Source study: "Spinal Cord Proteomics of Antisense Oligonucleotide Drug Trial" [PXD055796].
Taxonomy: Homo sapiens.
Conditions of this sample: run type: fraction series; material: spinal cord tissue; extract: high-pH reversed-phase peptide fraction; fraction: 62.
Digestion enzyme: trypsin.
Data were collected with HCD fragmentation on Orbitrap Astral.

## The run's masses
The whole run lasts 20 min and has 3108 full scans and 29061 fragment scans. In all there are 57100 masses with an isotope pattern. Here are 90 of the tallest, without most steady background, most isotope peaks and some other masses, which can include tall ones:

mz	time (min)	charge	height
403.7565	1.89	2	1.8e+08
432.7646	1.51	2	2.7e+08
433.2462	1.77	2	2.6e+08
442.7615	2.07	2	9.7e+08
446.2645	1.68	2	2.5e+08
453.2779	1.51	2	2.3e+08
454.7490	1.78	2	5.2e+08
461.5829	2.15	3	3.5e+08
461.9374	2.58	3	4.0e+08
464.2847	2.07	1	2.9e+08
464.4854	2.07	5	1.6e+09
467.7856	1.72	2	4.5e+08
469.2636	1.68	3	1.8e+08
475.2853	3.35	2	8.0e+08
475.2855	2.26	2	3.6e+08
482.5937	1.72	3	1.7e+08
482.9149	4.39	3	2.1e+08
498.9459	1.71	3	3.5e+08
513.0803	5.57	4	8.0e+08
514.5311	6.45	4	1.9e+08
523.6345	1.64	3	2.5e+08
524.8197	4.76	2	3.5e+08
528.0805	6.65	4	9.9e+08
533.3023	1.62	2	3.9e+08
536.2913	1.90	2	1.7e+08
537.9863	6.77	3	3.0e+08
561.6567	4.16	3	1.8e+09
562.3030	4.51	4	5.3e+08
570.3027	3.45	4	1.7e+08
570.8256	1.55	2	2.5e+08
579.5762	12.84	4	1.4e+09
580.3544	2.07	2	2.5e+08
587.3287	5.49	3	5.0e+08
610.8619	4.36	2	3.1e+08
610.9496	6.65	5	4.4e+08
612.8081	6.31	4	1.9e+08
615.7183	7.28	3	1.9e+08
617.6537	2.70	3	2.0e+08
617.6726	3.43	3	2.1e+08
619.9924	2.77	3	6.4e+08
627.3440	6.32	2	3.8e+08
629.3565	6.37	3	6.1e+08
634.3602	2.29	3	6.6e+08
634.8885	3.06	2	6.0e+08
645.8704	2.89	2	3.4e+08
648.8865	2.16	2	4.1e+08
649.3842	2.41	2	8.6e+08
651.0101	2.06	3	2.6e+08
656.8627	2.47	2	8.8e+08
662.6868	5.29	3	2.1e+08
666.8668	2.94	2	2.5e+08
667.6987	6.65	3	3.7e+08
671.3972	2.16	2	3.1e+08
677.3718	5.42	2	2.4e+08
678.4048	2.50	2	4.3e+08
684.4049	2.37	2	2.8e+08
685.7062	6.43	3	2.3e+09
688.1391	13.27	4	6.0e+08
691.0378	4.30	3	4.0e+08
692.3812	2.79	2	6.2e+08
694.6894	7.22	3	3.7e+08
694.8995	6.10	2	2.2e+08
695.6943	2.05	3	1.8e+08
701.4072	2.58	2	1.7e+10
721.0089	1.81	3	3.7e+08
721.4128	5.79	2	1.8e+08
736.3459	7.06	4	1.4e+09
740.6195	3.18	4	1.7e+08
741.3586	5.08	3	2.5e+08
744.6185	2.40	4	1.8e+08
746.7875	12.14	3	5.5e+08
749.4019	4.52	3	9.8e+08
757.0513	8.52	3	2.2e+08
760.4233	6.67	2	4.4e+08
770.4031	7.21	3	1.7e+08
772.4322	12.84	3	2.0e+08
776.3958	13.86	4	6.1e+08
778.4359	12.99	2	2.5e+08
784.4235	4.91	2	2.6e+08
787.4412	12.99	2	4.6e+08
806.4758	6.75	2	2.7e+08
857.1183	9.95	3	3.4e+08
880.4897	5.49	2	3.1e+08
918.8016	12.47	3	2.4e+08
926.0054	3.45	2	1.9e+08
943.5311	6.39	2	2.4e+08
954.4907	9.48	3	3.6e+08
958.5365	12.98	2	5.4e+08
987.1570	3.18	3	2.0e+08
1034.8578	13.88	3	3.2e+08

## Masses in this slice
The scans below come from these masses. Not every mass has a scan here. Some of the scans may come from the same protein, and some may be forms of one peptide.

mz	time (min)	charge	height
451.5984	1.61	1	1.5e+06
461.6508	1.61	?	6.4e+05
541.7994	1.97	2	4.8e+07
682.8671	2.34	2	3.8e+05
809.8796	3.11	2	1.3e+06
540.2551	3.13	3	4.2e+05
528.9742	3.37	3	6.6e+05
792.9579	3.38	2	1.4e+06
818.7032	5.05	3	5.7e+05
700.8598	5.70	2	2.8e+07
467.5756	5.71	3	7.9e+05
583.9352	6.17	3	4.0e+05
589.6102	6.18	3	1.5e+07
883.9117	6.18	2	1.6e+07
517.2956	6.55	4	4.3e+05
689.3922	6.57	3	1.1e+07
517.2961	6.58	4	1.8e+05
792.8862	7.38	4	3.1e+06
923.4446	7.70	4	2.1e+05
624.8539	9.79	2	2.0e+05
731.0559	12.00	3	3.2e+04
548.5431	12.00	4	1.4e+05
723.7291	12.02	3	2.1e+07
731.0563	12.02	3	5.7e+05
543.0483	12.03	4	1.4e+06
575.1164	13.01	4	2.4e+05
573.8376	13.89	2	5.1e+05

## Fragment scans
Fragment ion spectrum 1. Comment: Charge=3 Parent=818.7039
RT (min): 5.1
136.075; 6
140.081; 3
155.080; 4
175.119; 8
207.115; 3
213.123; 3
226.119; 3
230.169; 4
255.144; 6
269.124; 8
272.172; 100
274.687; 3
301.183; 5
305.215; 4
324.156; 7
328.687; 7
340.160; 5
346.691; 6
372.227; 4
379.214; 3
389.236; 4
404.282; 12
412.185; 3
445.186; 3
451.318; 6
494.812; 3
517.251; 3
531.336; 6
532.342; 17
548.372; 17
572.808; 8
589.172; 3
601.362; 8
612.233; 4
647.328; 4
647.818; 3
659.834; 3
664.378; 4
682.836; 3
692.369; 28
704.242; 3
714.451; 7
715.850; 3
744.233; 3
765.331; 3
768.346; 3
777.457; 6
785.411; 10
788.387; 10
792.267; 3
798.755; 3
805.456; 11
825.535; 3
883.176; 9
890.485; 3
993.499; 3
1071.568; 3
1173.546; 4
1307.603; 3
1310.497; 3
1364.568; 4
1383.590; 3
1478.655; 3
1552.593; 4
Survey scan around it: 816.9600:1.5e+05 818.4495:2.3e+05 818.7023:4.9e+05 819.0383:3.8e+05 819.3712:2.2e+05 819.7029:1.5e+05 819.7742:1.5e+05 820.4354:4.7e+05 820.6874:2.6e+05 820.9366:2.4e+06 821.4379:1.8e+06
Peak annotations:
y_1	175.119
y_2	272.172
y_10++	612.233
y_11	1310.497
y_14	1552.593
b_1	404.282
b_2	532.342
b_3	692.369
b_4	805.456
y_2-NH3	255.144
a_3	664.378
a_4	777.457
int(PG)	155.080
int(PGN)	269.124
int(PGNA)	340.160
whole tag	305.215
Ranked matches: {"[+304.2071]-VQC[+57.0215]IPGNASC[+57.0215]C[+57.0215]DC[+57.0215]GLADPR": 0.99}
Protein: Arf-GAP with coiled-coil, ANK repeat and PH domain-containing protein 2 (ACAP2, Q15057)

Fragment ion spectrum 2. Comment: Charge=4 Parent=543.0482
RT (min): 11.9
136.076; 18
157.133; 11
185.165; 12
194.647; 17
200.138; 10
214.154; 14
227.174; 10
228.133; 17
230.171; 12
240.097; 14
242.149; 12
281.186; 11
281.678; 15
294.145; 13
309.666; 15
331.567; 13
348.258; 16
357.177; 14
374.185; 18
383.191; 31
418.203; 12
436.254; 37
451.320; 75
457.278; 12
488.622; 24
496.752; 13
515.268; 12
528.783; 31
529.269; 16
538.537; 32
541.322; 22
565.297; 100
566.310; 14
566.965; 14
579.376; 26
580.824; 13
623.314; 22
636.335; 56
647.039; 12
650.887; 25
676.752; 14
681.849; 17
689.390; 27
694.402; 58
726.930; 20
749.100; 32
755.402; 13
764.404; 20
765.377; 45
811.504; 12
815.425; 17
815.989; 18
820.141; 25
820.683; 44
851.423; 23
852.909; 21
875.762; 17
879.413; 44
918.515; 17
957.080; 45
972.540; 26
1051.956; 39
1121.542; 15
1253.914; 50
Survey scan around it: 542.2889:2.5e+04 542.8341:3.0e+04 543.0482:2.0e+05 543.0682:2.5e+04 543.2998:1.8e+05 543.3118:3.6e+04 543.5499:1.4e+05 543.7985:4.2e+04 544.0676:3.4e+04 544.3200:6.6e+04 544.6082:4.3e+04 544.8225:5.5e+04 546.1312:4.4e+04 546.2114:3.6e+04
Peak annotations:
y_1	451.320
y_2	579.376
y_3	694.402
b_1	436.254
b_2	565.297
b_3	636.335
b_4	765.377
b_5	879.413
b_7	1121.542
y_2-NH3++	281.678
y_7-NH3++	580.824
a_5	851.423
precursor-H2O++++	538.537
int(ENL)	357.177
Ranked matches: {"[+304.2071]-MEAENLEQLIDQK[+304.2071]": 0.99}
Protein: Laminin subunit gamma-1 (LAMC1, P11047)

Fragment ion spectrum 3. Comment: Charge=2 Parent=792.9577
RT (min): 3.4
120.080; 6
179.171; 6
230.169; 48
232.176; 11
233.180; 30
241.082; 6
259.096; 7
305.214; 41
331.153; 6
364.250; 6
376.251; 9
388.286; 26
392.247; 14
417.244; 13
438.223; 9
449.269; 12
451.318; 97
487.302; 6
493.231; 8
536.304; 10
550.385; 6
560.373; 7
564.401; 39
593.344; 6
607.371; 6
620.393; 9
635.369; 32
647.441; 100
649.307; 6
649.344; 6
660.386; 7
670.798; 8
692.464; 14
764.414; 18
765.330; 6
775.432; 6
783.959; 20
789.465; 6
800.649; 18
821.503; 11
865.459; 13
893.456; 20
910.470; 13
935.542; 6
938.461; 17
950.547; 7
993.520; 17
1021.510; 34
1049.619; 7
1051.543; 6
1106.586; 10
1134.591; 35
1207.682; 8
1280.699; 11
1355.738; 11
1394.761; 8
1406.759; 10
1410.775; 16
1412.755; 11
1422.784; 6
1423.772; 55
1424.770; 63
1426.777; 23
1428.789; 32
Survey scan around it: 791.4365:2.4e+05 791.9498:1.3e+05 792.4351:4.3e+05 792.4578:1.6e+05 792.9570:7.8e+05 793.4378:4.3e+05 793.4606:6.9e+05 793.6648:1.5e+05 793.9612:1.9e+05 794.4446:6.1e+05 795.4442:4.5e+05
Peak annotations:
y_1	451.318
y_2	564.401
y_3	692.464
y_4	821.503
y_5	950.547
y_6	1049.619
b_1	392.247
b_2	449.269
b_3	536.304
b_4	635.369
b_5	764.414
b_6	893.456
b_7	1021.510
b_8	1134.591
a_1	364.250
a_4	607.371
a_6	865.459
a_7	993.520
precursor-H2O++	783.959
whole tag	305.214
Ranked matches: {"[+304.2071]-SGSVEEQLK[+304.2071]": 0.99}
Protein: NAD(P)H oxidoreductase RTN4IP1, mitochondrial (RTN4IP1, Q8WWV3)

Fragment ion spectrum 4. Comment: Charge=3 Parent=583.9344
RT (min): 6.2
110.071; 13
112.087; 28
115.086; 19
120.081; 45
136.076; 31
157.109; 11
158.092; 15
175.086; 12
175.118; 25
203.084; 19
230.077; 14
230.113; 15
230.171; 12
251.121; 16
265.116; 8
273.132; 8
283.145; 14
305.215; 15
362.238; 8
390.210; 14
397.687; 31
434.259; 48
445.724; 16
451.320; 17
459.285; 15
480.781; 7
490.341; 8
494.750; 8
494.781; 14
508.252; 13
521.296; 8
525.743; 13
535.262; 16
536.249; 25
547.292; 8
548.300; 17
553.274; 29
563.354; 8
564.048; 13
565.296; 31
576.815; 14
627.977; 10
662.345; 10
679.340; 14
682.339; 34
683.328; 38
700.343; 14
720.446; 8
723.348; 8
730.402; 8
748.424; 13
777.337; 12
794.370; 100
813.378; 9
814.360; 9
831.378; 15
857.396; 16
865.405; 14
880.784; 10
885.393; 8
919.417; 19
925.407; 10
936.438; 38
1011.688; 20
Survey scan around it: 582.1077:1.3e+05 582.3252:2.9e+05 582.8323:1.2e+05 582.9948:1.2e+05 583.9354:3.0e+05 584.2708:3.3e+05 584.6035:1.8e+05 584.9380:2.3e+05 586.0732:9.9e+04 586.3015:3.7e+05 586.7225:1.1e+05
Peak annotations: no assignments
Ranked matches: unassigned

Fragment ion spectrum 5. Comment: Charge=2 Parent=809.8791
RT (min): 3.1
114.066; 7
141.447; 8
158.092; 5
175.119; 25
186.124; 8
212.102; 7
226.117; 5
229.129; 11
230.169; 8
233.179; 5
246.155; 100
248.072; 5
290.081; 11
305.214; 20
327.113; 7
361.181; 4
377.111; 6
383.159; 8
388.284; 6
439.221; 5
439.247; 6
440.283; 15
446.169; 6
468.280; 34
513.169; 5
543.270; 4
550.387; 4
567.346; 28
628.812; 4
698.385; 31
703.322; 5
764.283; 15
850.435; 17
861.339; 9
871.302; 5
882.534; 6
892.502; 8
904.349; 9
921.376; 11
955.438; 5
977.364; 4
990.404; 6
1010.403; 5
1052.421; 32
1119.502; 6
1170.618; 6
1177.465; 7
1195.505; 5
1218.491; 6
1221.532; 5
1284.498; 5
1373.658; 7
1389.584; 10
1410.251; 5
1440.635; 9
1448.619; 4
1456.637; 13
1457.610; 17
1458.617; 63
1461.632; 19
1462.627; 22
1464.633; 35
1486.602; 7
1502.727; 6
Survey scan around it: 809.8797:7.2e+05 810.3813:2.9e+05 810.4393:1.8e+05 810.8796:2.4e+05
Peak annotations:
y_1	175.119
y_2	246.155
y_3	361.181
y_8	921.376
y_9	1052.421
b_1	468.280
b_2	567.346
b_3	698.385
y_1-NH3	158.092
y_2-NH3	229.129
y_8-NH3	904.349
a_1	440.283
int(SC[+57.0215]E)	377.111
whole tag	305.214
Ranked matches: {"[+304.2071]-YVMPSC[+57.0215]ESDAR": 0.99}
Protein: SPARC-related modular calcium-binding protein 1 (SMOC1, Q9H4F8)

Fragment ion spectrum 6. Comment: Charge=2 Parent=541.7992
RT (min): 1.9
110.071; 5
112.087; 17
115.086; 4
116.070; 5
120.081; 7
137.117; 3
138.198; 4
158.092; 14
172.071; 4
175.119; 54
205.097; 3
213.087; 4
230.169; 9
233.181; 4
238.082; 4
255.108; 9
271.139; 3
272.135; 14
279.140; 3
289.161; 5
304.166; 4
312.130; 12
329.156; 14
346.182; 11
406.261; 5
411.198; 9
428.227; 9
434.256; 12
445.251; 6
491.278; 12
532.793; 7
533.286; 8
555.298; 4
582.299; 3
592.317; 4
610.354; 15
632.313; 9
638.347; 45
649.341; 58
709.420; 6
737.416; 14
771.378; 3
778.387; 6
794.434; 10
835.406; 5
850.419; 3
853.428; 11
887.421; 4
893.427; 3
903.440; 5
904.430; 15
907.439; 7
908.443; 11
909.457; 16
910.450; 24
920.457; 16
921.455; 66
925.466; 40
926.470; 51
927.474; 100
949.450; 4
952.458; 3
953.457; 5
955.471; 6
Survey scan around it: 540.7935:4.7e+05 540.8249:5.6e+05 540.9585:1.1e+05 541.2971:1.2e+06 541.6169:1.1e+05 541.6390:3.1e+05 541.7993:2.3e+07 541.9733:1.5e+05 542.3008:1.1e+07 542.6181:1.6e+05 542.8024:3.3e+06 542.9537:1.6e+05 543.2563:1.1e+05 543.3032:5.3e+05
Peak annotations:
y_1	175.119
y_2	289.161
y_3	346.182
y_4	445.251
y_5	592.317
y_6	649.341
b_1	434.256
b_2	491.278
b_3	638.347
b_4	737.416
b_5	794.434
y_1-NH3	158.092
y_2-NH3	272.135
y_3-NH3	329.156
y_4-NH3	428.227
y_6-NH3	632.313
a_1	406.261
a_3	610.354
a_4	709.420
precursor-H2O++	532.793
precursor-NH3++	533.286
int(VGN)	271.139
int(GFV)	304.166
Imm-R-NH3	112.087
Imm-F	120.081
Ranked matches: {"[+304.2071]-EGFVGNR": 0.99}
Protein: Laminin subunit gamma-1 (LAMC1, P11047)

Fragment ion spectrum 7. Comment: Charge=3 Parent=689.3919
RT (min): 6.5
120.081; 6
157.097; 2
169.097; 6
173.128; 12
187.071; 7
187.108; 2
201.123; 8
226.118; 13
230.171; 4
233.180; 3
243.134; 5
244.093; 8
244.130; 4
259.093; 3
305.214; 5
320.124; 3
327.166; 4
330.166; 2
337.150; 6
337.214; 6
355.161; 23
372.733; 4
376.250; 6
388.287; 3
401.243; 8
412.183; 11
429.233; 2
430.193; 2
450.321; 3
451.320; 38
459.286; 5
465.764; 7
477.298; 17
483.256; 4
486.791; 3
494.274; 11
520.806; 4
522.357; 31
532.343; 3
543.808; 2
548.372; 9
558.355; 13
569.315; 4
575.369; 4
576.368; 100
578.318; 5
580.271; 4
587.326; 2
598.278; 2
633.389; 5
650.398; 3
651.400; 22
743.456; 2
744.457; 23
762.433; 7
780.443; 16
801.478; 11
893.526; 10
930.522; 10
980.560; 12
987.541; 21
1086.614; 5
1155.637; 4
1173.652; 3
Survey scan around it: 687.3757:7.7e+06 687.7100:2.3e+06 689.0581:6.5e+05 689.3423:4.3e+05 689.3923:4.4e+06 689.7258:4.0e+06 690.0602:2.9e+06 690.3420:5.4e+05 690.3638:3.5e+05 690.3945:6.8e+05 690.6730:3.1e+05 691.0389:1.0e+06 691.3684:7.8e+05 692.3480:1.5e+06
Peak annotations:
y_1	451.320
y_2	522.357
y_3	651.400
y_4	780.443
y_5	893.526
y_6	980.560
b_1	376.250
b_2	477.298
b_3	576.368
b_5	744.457
b_6	801.478
b_7	930.522
b_8	987.541
b_9	1086.614
b_10	1173.652
y_3-H2O	633.389
y_4-H2O	762.433
b_2-H2O	459.286
b_3-H2O	558.355
b_10-H2O	1155.637
a_3	548.372
int(GV)	157.097
int(PA)	169.097
int(TV-CO)	173.128
int(GE)	187.071
int(VS)	187.108
int(TV)	201.123
int(PAG)	226.118
int(LE)	243.134
int(GEG)	244.093
int(GVS)	244.130
int(EE)	259.093
int(SLE)	330.166
int(PAGE)	355.161
int(PAGEG)	412.183
int(VSLE)	429.233
whole tag	305.214
Ranked matches: {"[+304.2071]-ATVPAGEGVSLEEAK[+304.2071]": 0.99}
Protein: Amphiphysin (AMPH, P49418)

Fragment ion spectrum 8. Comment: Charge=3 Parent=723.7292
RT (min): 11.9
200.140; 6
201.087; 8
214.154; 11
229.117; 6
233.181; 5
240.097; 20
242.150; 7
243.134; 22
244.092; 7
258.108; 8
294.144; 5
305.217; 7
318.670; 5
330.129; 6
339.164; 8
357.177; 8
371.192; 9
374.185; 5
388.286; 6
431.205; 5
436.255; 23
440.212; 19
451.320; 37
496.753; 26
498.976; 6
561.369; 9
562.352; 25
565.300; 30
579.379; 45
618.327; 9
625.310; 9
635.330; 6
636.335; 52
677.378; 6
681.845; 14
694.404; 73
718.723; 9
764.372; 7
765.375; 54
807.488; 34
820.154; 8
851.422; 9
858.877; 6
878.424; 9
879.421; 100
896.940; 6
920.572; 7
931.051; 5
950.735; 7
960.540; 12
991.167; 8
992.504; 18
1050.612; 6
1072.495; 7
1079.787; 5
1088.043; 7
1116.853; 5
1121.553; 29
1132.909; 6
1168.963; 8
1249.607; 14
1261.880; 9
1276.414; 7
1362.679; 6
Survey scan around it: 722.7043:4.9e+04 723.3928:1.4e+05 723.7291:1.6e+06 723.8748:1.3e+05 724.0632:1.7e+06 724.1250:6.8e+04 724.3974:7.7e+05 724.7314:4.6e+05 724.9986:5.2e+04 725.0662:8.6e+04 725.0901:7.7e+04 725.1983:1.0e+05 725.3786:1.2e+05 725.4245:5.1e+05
Same neutral mass as scan 2, in a different charge state and at about the same time. The peaks in common include that scan's b_2, b_3, b_4, b_5, b_7, y_1, y_2 and y_3.
Peak annotations:
y_1	451.320
y_2	579.379
y_3	694.404
y_4	807.488
y_5	920.572
b_1	436.255
b_2	565.300
b_3	636.335
b_4	765.375
b_5	879.421
b_6	992.504
b_7	1121.553
b_8	1249.607
b_9	1362.679
y_2-H2O	561.369
y_2-NH3	562.352
y_3-NH3	677.378
b_3-H2O	618.327
a_5	851.422
int(EA)	201.087
int(QL-CO)	214.154
int(ID)	229.117
int(EQ-H2O)	240.097
int(QL)	242.150
int(LE)	243.134
int(EN)	244.092
int(EQ)	258.108
int(EAE)	330.129
int(ENL-H2O)	339.164
int(ENL)	357.177
int(LEQ)	371.192
Ranked matches: {"[+304.2071]-MEAENLEQLIDQK[+304.2071]": 0.99}
Protein: Laminin subunit gamma-1 (LAMC1, P11047)

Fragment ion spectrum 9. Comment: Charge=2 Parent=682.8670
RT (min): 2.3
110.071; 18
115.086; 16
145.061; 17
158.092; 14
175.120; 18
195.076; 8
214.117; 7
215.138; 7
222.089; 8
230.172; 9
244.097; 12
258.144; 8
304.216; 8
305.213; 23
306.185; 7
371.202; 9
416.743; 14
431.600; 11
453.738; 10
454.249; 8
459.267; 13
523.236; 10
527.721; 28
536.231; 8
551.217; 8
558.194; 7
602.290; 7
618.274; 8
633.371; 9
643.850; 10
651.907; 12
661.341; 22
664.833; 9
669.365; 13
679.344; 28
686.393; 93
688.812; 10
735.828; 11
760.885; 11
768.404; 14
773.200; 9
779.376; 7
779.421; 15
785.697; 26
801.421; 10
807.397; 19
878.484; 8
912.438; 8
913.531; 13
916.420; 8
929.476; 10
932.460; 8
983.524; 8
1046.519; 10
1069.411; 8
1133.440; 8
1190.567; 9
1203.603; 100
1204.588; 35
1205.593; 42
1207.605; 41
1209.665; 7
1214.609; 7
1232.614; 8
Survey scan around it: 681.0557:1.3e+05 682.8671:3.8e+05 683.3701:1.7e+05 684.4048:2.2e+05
Peak annotations:
y_1	175.120
y_4	459.267
y_6	686.393
y_7	801.421
y_9	929.476
b_4	679.344
b_5	807.397
y_1-NH3	158.092
y_3-NH3	371.202
y_6-NH3	669.365
whole tag	305.213
Ranked matches: {"[+304.2071]-MAGDQVANVR": 0.99}
Protein: Serine/threonine-protein phosphatase 2A 65 kDa regulatory subunit A beta isoform (PPP2R1B, P30154)

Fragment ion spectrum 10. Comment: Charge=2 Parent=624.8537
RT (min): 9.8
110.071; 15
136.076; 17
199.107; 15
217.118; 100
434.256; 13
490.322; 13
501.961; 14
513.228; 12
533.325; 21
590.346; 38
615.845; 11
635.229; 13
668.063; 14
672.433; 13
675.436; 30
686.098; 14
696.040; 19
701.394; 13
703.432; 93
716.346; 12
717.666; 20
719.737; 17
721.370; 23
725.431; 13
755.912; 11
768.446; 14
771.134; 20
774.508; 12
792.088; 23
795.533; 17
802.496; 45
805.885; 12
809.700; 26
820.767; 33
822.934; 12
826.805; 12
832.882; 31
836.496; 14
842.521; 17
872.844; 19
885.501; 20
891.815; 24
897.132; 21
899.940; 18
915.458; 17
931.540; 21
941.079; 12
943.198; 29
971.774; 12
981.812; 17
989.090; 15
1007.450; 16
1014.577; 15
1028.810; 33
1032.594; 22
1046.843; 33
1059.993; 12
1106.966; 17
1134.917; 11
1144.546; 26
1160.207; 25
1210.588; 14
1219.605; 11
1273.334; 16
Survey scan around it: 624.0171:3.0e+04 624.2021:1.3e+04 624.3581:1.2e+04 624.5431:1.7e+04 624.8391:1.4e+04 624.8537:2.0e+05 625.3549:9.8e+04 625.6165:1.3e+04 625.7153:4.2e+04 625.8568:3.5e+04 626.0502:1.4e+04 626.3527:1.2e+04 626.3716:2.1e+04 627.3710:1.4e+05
Peak annotations:
y_2	217.118
b_2	533.325
b_3	590.346
b_4	703.432
b_5	802.496
b_6	931.540
b_7	1032.594
y_2-H2O	199.107
b_7-H2O	1014.577
a_4	675.436
a_5	774.508
precursor-H2O++	615.845
Ranked matches: {"[+304.2071]-LDGLVETPT": 0.99}
Protein: Nucleosome assembly protein 1-like 1 (NAP1L1, P55209)

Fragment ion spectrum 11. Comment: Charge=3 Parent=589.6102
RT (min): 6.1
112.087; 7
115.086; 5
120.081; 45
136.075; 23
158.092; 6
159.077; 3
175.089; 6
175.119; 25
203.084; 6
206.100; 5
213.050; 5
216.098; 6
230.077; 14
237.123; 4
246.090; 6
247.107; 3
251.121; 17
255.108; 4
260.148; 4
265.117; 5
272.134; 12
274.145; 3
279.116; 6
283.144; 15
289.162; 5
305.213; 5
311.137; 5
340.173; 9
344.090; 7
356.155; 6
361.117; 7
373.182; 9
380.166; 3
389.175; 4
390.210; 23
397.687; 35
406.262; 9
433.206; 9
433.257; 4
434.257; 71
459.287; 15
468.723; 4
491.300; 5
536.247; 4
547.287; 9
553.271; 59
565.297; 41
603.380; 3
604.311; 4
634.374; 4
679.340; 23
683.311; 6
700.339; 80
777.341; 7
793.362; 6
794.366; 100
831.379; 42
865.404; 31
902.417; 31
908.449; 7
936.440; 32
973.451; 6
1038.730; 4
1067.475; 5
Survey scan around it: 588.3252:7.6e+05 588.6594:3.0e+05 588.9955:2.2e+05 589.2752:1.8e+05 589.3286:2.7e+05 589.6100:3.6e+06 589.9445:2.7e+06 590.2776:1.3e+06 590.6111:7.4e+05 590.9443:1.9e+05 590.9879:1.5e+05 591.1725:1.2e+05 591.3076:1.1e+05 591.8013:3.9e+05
Peak annotations:
y_1	175.119
y_2	289.162
y_3	390.210
y_4	553.271
y_5	700.339
y_6	831.379
y_7	902.417
y_8	973.451
b_1	434.257
b_2	565.297
b_3	679.340
b_4	794.366
b_5	865.404
b_6	936.440
b_7	1067.475
y_1-NH3	158.092
y_2-NH3	272.134
y_3-NH3	373.182
y_4-NH3	536.247
y_5-NH3	683.311
b_2-H2O	547.287
b_4-NH3	777.341
a_1	406.262
a_6	908.449
int(AM-CO)	175.089
int(AM)	203.084
int(TN)	216.098
int(ND)	230.077
int(YT-CO)	237.123
int(MN)	246.090
int(YT-H2O)	247.107
int(MF-CO)	251.121
int(YT)	265.117
int(MF)	279.116
int(FY-CO)	283.144
int(FY)	311.137
int(MND)	361.117
Imm-R-NH3	112.087
Imm-F	120.081
Imm-Y	136.075
whole tag	305.213
Ranked matches: {"[+304.2071]-EMNDAAMFYTNR": 0.99}
Protein: Adenylyl cyclase-associated protein 1 (CAP1, Q01518)

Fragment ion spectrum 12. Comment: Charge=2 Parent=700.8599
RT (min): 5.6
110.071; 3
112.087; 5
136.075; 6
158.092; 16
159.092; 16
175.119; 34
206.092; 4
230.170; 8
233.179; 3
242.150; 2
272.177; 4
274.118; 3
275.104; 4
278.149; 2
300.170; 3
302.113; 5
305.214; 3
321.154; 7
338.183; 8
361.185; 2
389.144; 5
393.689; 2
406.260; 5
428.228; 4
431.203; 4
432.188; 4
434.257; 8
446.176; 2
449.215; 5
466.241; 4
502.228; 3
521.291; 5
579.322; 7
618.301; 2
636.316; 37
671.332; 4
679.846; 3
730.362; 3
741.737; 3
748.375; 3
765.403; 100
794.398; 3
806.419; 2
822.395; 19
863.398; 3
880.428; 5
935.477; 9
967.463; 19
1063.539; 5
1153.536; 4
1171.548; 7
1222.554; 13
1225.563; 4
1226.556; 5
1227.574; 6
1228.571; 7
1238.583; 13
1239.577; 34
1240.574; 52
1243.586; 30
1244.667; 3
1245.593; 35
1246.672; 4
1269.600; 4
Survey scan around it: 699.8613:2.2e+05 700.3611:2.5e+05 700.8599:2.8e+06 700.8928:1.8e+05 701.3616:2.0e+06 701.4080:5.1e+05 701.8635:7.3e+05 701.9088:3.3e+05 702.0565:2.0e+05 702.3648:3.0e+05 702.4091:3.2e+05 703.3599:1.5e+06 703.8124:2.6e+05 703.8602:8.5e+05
Peak annotations:
y_1	175.119
y_2	338.183
y_3	466.241
y_4	579.322
y_5	765.403
y_6	880.428
y_7	967.463
b_1	434.257
b_2	521.291
b_3	636.316
b_4	822.395
b_5	935.477
b_6	1063.539
y_1-NH3	158.092
y_2-NH3	321.154
y_3-NH3	449.215
y_5-NH3	748.375
y_6-NH3	863.398
b_3-H2O	618.301
a_1	406.260
a_4	794.398
int(LQ)	242.150
int(WL-CO)	272.177
int(DW-CO)	274.118
int(WL)	300.170
int(DW)	302.113
int(SDW)	389.144
int(WLQ)	428.228
int(SDWL)	502.228
Imm-R-NH3	112.087
Imm-Y	136.075
Imm-W	159.092
whole tag	305.214
Ranked matches: {"[+304.2071]-ESDWLQYR": 0.99}
Protein: Amphiphysin (AMPH, P49418)

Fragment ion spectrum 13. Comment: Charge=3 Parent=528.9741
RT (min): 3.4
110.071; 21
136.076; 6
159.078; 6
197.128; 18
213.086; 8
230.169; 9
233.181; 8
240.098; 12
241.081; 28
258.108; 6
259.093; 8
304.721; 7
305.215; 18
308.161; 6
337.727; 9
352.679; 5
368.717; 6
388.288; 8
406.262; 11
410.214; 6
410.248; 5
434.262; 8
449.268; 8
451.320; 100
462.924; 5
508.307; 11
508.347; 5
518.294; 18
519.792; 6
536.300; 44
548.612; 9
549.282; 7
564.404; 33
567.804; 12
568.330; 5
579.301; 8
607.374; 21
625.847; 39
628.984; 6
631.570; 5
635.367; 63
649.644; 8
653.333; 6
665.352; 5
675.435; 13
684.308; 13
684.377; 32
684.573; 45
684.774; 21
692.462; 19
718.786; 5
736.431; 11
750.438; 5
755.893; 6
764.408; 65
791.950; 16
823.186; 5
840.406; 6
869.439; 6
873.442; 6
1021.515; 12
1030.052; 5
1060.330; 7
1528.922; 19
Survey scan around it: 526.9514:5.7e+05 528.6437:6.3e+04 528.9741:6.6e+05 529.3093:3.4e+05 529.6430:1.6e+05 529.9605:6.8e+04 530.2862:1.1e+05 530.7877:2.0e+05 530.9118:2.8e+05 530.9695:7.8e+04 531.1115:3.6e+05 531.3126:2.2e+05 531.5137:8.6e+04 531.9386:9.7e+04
Same neutral mass as scan 3, in a different charge state and at about the same time. Shared peaks include scan 3's b_2, b_3, b_4, b_5, b_7, y_1, y_2 and y_3.
Peak annotations:
y_1	451.320
y_2	564.404
y_3	692.462
b_2	449.268
b_3	536.300
b_4	635.367
b_5	764.408
b_7	1021.515
y_3-NH3	675.435
b_3-H2O	518.294
a_3	508.307
a_4	607.374
int(EQ-H2O)	240.098
int(EE-H2O)	241.081
int(EQ)	258.108
int(EE)	259.093
whole tag	305.215
Ranked matches: {"[+304.2071]-SGSVEEQLK[+304.2071]": 0.99}
Protein: NAD(P)H oxidoreductase RTN4IP1, mitochondrial (RTN4IP1, Q8WWV3)

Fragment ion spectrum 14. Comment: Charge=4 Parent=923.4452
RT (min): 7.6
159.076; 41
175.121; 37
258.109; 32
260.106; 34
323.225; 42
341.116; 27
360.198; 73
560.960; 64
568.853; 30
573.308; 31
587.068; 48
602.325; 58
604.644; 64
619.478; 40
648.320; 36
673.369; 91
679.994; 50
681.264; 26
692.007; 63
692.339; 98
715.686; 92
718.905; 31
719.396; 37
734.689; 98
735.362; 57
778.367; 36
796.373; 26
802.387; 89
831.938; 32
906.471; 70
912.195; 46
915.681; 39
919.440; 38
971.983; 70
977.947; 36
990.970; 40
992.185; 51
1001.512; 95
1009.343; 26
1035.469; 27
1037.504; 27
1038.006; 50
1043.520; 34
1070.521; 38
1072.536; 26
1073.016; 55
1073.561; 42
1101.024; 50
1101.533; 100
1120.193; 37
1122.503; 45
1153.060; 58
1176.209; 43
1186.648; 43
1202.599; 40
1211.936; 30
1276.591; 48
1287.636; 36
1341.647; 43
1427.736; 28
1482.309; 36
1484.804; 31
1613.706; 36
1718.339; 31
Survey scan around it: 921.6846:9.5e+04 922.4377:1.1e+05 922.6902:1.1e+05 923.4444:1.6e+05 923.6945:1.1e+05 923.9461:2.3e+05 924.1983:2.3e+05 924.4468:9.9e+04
Peak annotations:
y_1	175.121
y_3	360.198
y_5	602.325
y_6	673.369
y_9	1001.512
y_10	1072.536
y_12	1287.636
b_4++	568.853
b_7++	719.396
b_9+++	560.960
b_10++	906.471
b_10+++	604.644
b_11++	971.983
b_11+++	648.320
b_12++	1037.504
b_12+++	692.007
b_13++	1073.016
b_13+++	715.686
b_14++	1101.533
b_14+++	734.689
b_15+++	778.367
y_13-NH3	1341.647
b_9-H2O++	831.938
int(AS)	159.076
int(QE)	258.109
int(MAG)	260.106
b_12+++ M+1	692.339
b_12++ M+1	1038.006
Ranked matches: {"[+304.2071]-RK[+304.2071]QDDADQDMMMAGMASQAAQEAEINAR": 0.99}
Protein: Laminin subunit gamma-1 (LAMC1, P11047)

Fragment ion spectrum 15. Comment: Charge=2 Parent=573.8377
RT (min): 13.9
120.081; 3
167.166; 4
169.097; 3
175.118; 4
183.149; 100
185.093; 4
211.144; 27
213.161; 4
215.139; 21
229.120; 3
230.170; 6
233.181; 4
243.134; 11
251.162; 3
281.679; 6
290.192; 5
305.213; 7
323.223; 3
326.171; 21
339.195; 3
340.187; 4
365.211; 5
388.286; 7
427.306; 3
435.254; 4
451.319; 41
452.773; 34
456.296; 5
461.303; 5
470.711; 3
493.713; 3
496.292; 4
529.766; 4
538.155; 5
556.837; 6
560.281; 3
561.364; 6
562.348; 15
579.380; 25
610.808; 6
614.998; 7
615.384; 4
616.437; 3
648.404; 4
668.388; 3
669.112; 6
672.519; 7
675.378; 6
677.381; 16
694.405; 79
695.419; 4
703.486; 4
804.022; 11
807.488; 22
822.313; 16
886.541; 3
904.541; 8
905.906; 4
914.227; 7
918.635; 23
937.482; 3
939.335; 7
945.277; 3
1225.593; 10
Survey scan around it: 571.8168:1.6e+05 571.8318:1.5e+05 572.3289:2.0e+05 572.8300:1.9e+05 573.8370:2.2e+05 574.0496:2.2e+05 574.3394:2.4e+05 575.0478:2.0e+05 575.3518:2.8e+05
Peak annotations:
y_1	451.319
y_2	579.380
y_4	807.488
y_5	904.541
y_5++	452.773
b_2	243.134
b_3	340.187
y_2-H2O	561.364
y_2-NH3	562.348
y_5-H2O	886.541
a_2	215.139
int(PEV)	326.171
whole tag	305.213
Ranked matches: {"[+42.0106]-SLPEVQK[+304.2071]": 0.90}
Protein: Spermatogenesis-associated serine-rich protein 1 (SPATS1, Q496A3)

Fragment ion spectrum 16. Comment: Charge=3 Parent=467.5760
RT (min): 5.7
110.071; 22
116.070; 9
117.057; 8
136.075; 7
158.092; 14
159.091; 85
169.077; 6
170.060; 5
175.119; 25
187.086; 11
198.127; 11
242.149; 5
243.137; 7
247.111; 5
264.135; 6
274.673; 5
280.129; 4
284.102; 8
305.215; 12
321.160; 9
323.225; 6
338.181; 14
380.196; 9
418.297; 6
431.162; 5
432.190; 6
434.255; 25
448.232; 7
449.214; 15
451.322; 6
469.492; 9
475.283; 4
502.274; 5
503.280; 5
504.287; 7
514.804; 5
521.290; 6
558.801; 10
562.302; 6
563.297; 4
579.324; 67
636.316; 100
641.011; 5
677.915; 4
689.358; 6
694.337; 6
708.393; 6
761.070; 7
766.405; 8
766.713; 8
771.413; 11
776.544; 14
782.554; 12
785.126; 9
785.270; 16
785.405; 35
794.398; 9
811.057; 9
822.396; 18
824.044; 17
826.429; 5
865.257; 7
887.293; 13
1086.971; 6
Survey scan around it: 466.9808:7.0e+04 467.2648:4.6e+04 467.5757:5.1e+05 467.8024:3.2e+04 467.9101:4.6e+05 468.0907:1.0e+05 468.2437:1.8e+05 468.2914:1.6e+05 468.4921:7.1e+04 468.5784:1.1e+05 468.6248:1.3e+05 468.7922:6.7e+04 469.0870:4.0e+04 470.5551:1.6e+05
Same neutral mass as scan 12, in a different charge state and at about the same time. Recurring here: that scan's b_1, b_2, b_3, b_4, y_1, y_2 and y_4.
Peak annotations:
y_1	175.119
y_2	338.181
y_4	579.324
b_1	434.255
b_2	521.290
b_3	636.316
b_4	822.396
y_1-NH3	158.092
y_2-NH3	321.160
y_3-H2O	448.232
y_3-NH3	449.214
y_4-NH3	562.302
b_2-H2O	503.280
a_4	794.398
int(LQ)	242.149
Imm-Y	136.075
Imm-W	159.091
whole tag	305.215
Ranked matches: {"[+304.2071]-ESDWLQYR": 0.99}
Protein: Amphiphysin (AMPH, P49418)

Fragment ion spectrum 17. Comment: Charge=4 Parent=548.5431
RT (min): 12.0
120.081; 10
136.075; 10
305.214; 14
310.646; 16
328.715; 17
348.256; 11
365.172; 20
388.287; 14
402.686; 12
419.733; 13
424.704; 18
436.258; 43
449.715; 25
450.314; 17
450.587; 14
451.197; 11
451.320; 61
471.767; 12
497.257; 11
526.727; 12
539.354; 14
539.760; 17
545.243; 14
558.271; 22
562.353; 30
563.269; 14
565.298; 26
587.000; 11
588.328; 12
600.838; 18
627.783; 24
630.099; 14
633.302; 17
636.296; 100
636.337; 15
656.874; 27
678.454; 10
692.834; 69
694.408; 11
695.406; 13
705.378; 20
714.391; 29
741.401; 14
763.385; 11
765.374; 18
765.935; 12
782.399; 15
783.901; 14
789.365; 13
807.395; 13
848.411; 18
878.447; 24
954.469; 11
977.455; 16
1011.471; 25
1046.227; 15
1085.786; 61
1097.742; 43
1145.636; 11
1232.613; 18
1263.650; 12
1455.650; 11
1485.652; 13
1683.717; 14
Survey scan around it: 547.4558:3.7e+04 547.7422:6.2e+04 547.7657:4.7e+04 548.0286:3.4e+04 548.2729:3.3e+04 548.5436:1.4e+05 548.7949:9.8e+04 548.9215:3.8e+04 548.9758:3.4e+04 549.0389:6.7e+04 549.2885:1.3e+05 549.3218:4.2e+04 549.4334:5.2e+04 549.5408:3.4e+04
Against scan 8, the neutral mass is about 21.98 Da heavier. Recurring here: scan 8's b_1, b_2, b_3, b_4, y_1 and y_3.
Peak annotations:
y_1	451.320
y_3	694.408
y_8++	656.874
y_12++	878.447
b_1	436.258
b_2	565.298
b_3	636.337
b_4	765.374
y_2-NH3	562.353
y_9-NH3++	705.378
whole tag	305.214
Ranked matches: {"[+304.2071]-MEAENLEQLIDQK[+304.2071] plus a sodium ion in place of a proton (+21.982 Da), site not determined": 0.90}
Protein: Laminin subunit gamma-1 (LAMC1, P11047)

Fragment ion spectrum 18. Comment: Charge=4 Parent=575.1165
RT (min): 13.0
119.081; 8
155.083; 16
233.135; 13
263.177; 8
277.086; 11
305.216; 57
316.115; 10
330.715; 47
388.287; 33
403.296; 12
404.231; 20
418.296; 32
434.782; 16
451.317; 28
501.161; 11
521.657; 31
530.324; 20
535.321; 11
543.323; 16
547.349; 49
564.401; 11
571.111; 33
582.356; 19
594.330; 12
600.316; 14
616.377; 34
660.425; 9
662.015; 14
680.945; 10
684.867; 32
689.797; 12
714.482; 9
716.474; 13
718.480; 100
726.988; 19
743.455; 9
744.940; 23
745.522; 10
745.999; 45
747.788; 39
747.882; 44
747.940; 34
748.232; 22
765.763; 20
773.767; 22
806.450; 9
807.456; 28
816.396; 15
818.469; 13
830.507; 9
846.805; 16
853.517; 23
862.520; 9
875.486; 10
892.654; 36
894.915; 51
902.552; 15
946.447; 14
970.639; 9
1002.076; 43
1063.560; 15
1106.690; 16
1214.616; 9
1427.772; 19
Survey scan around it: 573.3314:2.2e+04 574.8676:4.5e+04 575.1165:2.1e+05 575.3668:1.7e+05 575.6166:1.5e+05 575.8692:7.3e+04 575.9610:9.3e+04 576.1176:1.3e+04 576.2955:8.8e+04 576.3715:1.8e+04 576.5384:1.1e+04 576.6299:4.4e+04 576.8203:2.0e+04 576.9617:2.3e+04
Peak annotations:
y_1	451.317
y_2	564.401
y_4	718.480
y_8++	745.999
b_1	418.296
b_3	660.425
b_4	807.456
y_7-NH3++	680.945
b_4-CH4SO	743.455
b_9-NH3++	830.507
Ranked matches: {"[+304.2071]-LLEM[+15.9949]ILNK[+304.2071]PGLK[+304.2071]": 0.99}
Protein: Aldo-keto reductase family 1 member C2 (AKR1C2, P52895)

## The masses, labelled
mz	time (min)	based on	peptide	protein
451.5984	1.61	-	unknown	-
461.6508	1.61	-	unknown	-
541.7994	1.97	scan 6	[+304.2071]-EGFVGNR	LAMC1
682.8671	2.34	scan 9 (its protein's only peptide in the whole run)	[+304.2071]-MAGDQVANVR	PPP2R1B (rests on one peptide)
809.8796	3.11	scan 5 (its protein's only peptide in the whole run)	[+304.2071]-YVMPSC[+57.0215]ESDAR	SMOC1 (rests on one peptide)
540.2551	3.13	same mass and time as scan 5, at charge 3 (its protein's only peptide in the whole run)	[+304.2071]-YVMPSC[+57.0215]ESDAR	SMOC1 (rests on one peptide)
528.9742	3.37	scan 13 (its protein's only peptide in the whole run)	[+304.2071]-SGSVEEQLK[+304.2071]	RTN4IP1 (rests on one peptide)
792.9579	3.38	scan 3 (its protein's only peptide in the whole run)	[+304.2071]-SGSVEEQLK[+304.2071]	RTN4IP1 (rests on one peptide)
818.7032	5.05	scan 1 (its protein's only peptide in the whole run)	[+304.2071]-VQC[+57.0215]IPGNASC[+57.0215]C[+57.0215]DC[+57.0215]GLADPR	ACAP2 (rests on one peptide)
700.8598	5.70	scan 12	[+304.2071]-ESDWLQYR	AMPH
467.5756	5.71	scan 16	[+304.2071]-ESDWLQYR	AMPH
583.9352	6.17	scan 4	unknown	-
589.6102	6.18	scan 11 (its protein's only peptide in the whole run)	[+304.2071]-EMNDAAMFYTNR	CAP1 (rests on one peptide)
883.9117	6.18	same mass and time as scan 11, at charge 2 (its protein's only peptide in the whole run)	[+304.2071]-EMNDAAMFYTNR	CAP1 (rests on one peptide)
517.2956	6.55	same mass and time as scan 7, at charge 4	[+304.2071]-ATVPAGEGVSLEEAK[+304.2071]	AMPH
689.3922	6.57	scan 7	[+304.2071]-ATVPAGEGVSLEEAK[+304.2071]	AMPH
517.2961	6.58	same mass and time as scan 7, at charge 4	[+304.2071]-ATVPAGEGVSLEEAK[+304.2071]	AMPH
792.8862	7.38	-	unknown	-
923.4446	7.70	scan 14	[+304.2071]-RK[+304.2071]QDDADQDMMMAGMASQAAQEAEINAR	LAMC1
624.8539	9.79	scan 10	[+304.2071]-LDGLVETPT	NAP1L1
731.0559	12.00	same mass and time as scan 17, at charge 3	[+304.2071]-MEAENLEQLIDQK[+304.2071] + a sodium ion in place of a proton (+21.982 Da) (site open)	LAMC1
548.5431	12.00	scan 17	[+304.2071]-MEAENLEQLIDQK[+304.2071] and a sodium ion in place of a proton (+21.982 Da), position not fixed by the fragments	LAMC1
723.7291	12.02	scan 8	[+304.2071]-MEAENLEQLIDQK[+304.2071]	LAMC1
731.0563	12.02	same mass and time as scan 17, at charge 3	[+304.2071]-MEAENLEQLIDQK[+304.2071] with a sodium ion in place of a proton (+21.982 Da); the site is not settled	LAMC1
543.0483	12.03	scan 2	[+304.2071]-MEAENLEQLIDQK[+304.2071]	LAMC1
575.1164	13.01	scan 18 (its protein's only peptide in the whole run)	[+304.2071]-LLEM[+15.9949]ILNK[+304.2071]PGLK[+304.2071]	AKR1C2 (rests on one peptide)
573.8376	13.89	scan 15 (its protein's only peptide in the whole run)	[+42.0106]-SLPEVQK[+304.2071]	SPATS1 (rests on one peptide)

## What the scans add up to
- Scans 2, 6, 8, 14 and 17: 3 peptides of Laminin subunit gamma-1 (LAMC1, P11047). These scans cover residues 1005-1011, 1291-1303 and 1477-1504 of its 1609 residues.
- Scans 7, 12 and 16: 2 peptides of Amphiphysin (AMPH, P49418). These scans cover residues 497-511 and 670-677 of its 695 residues.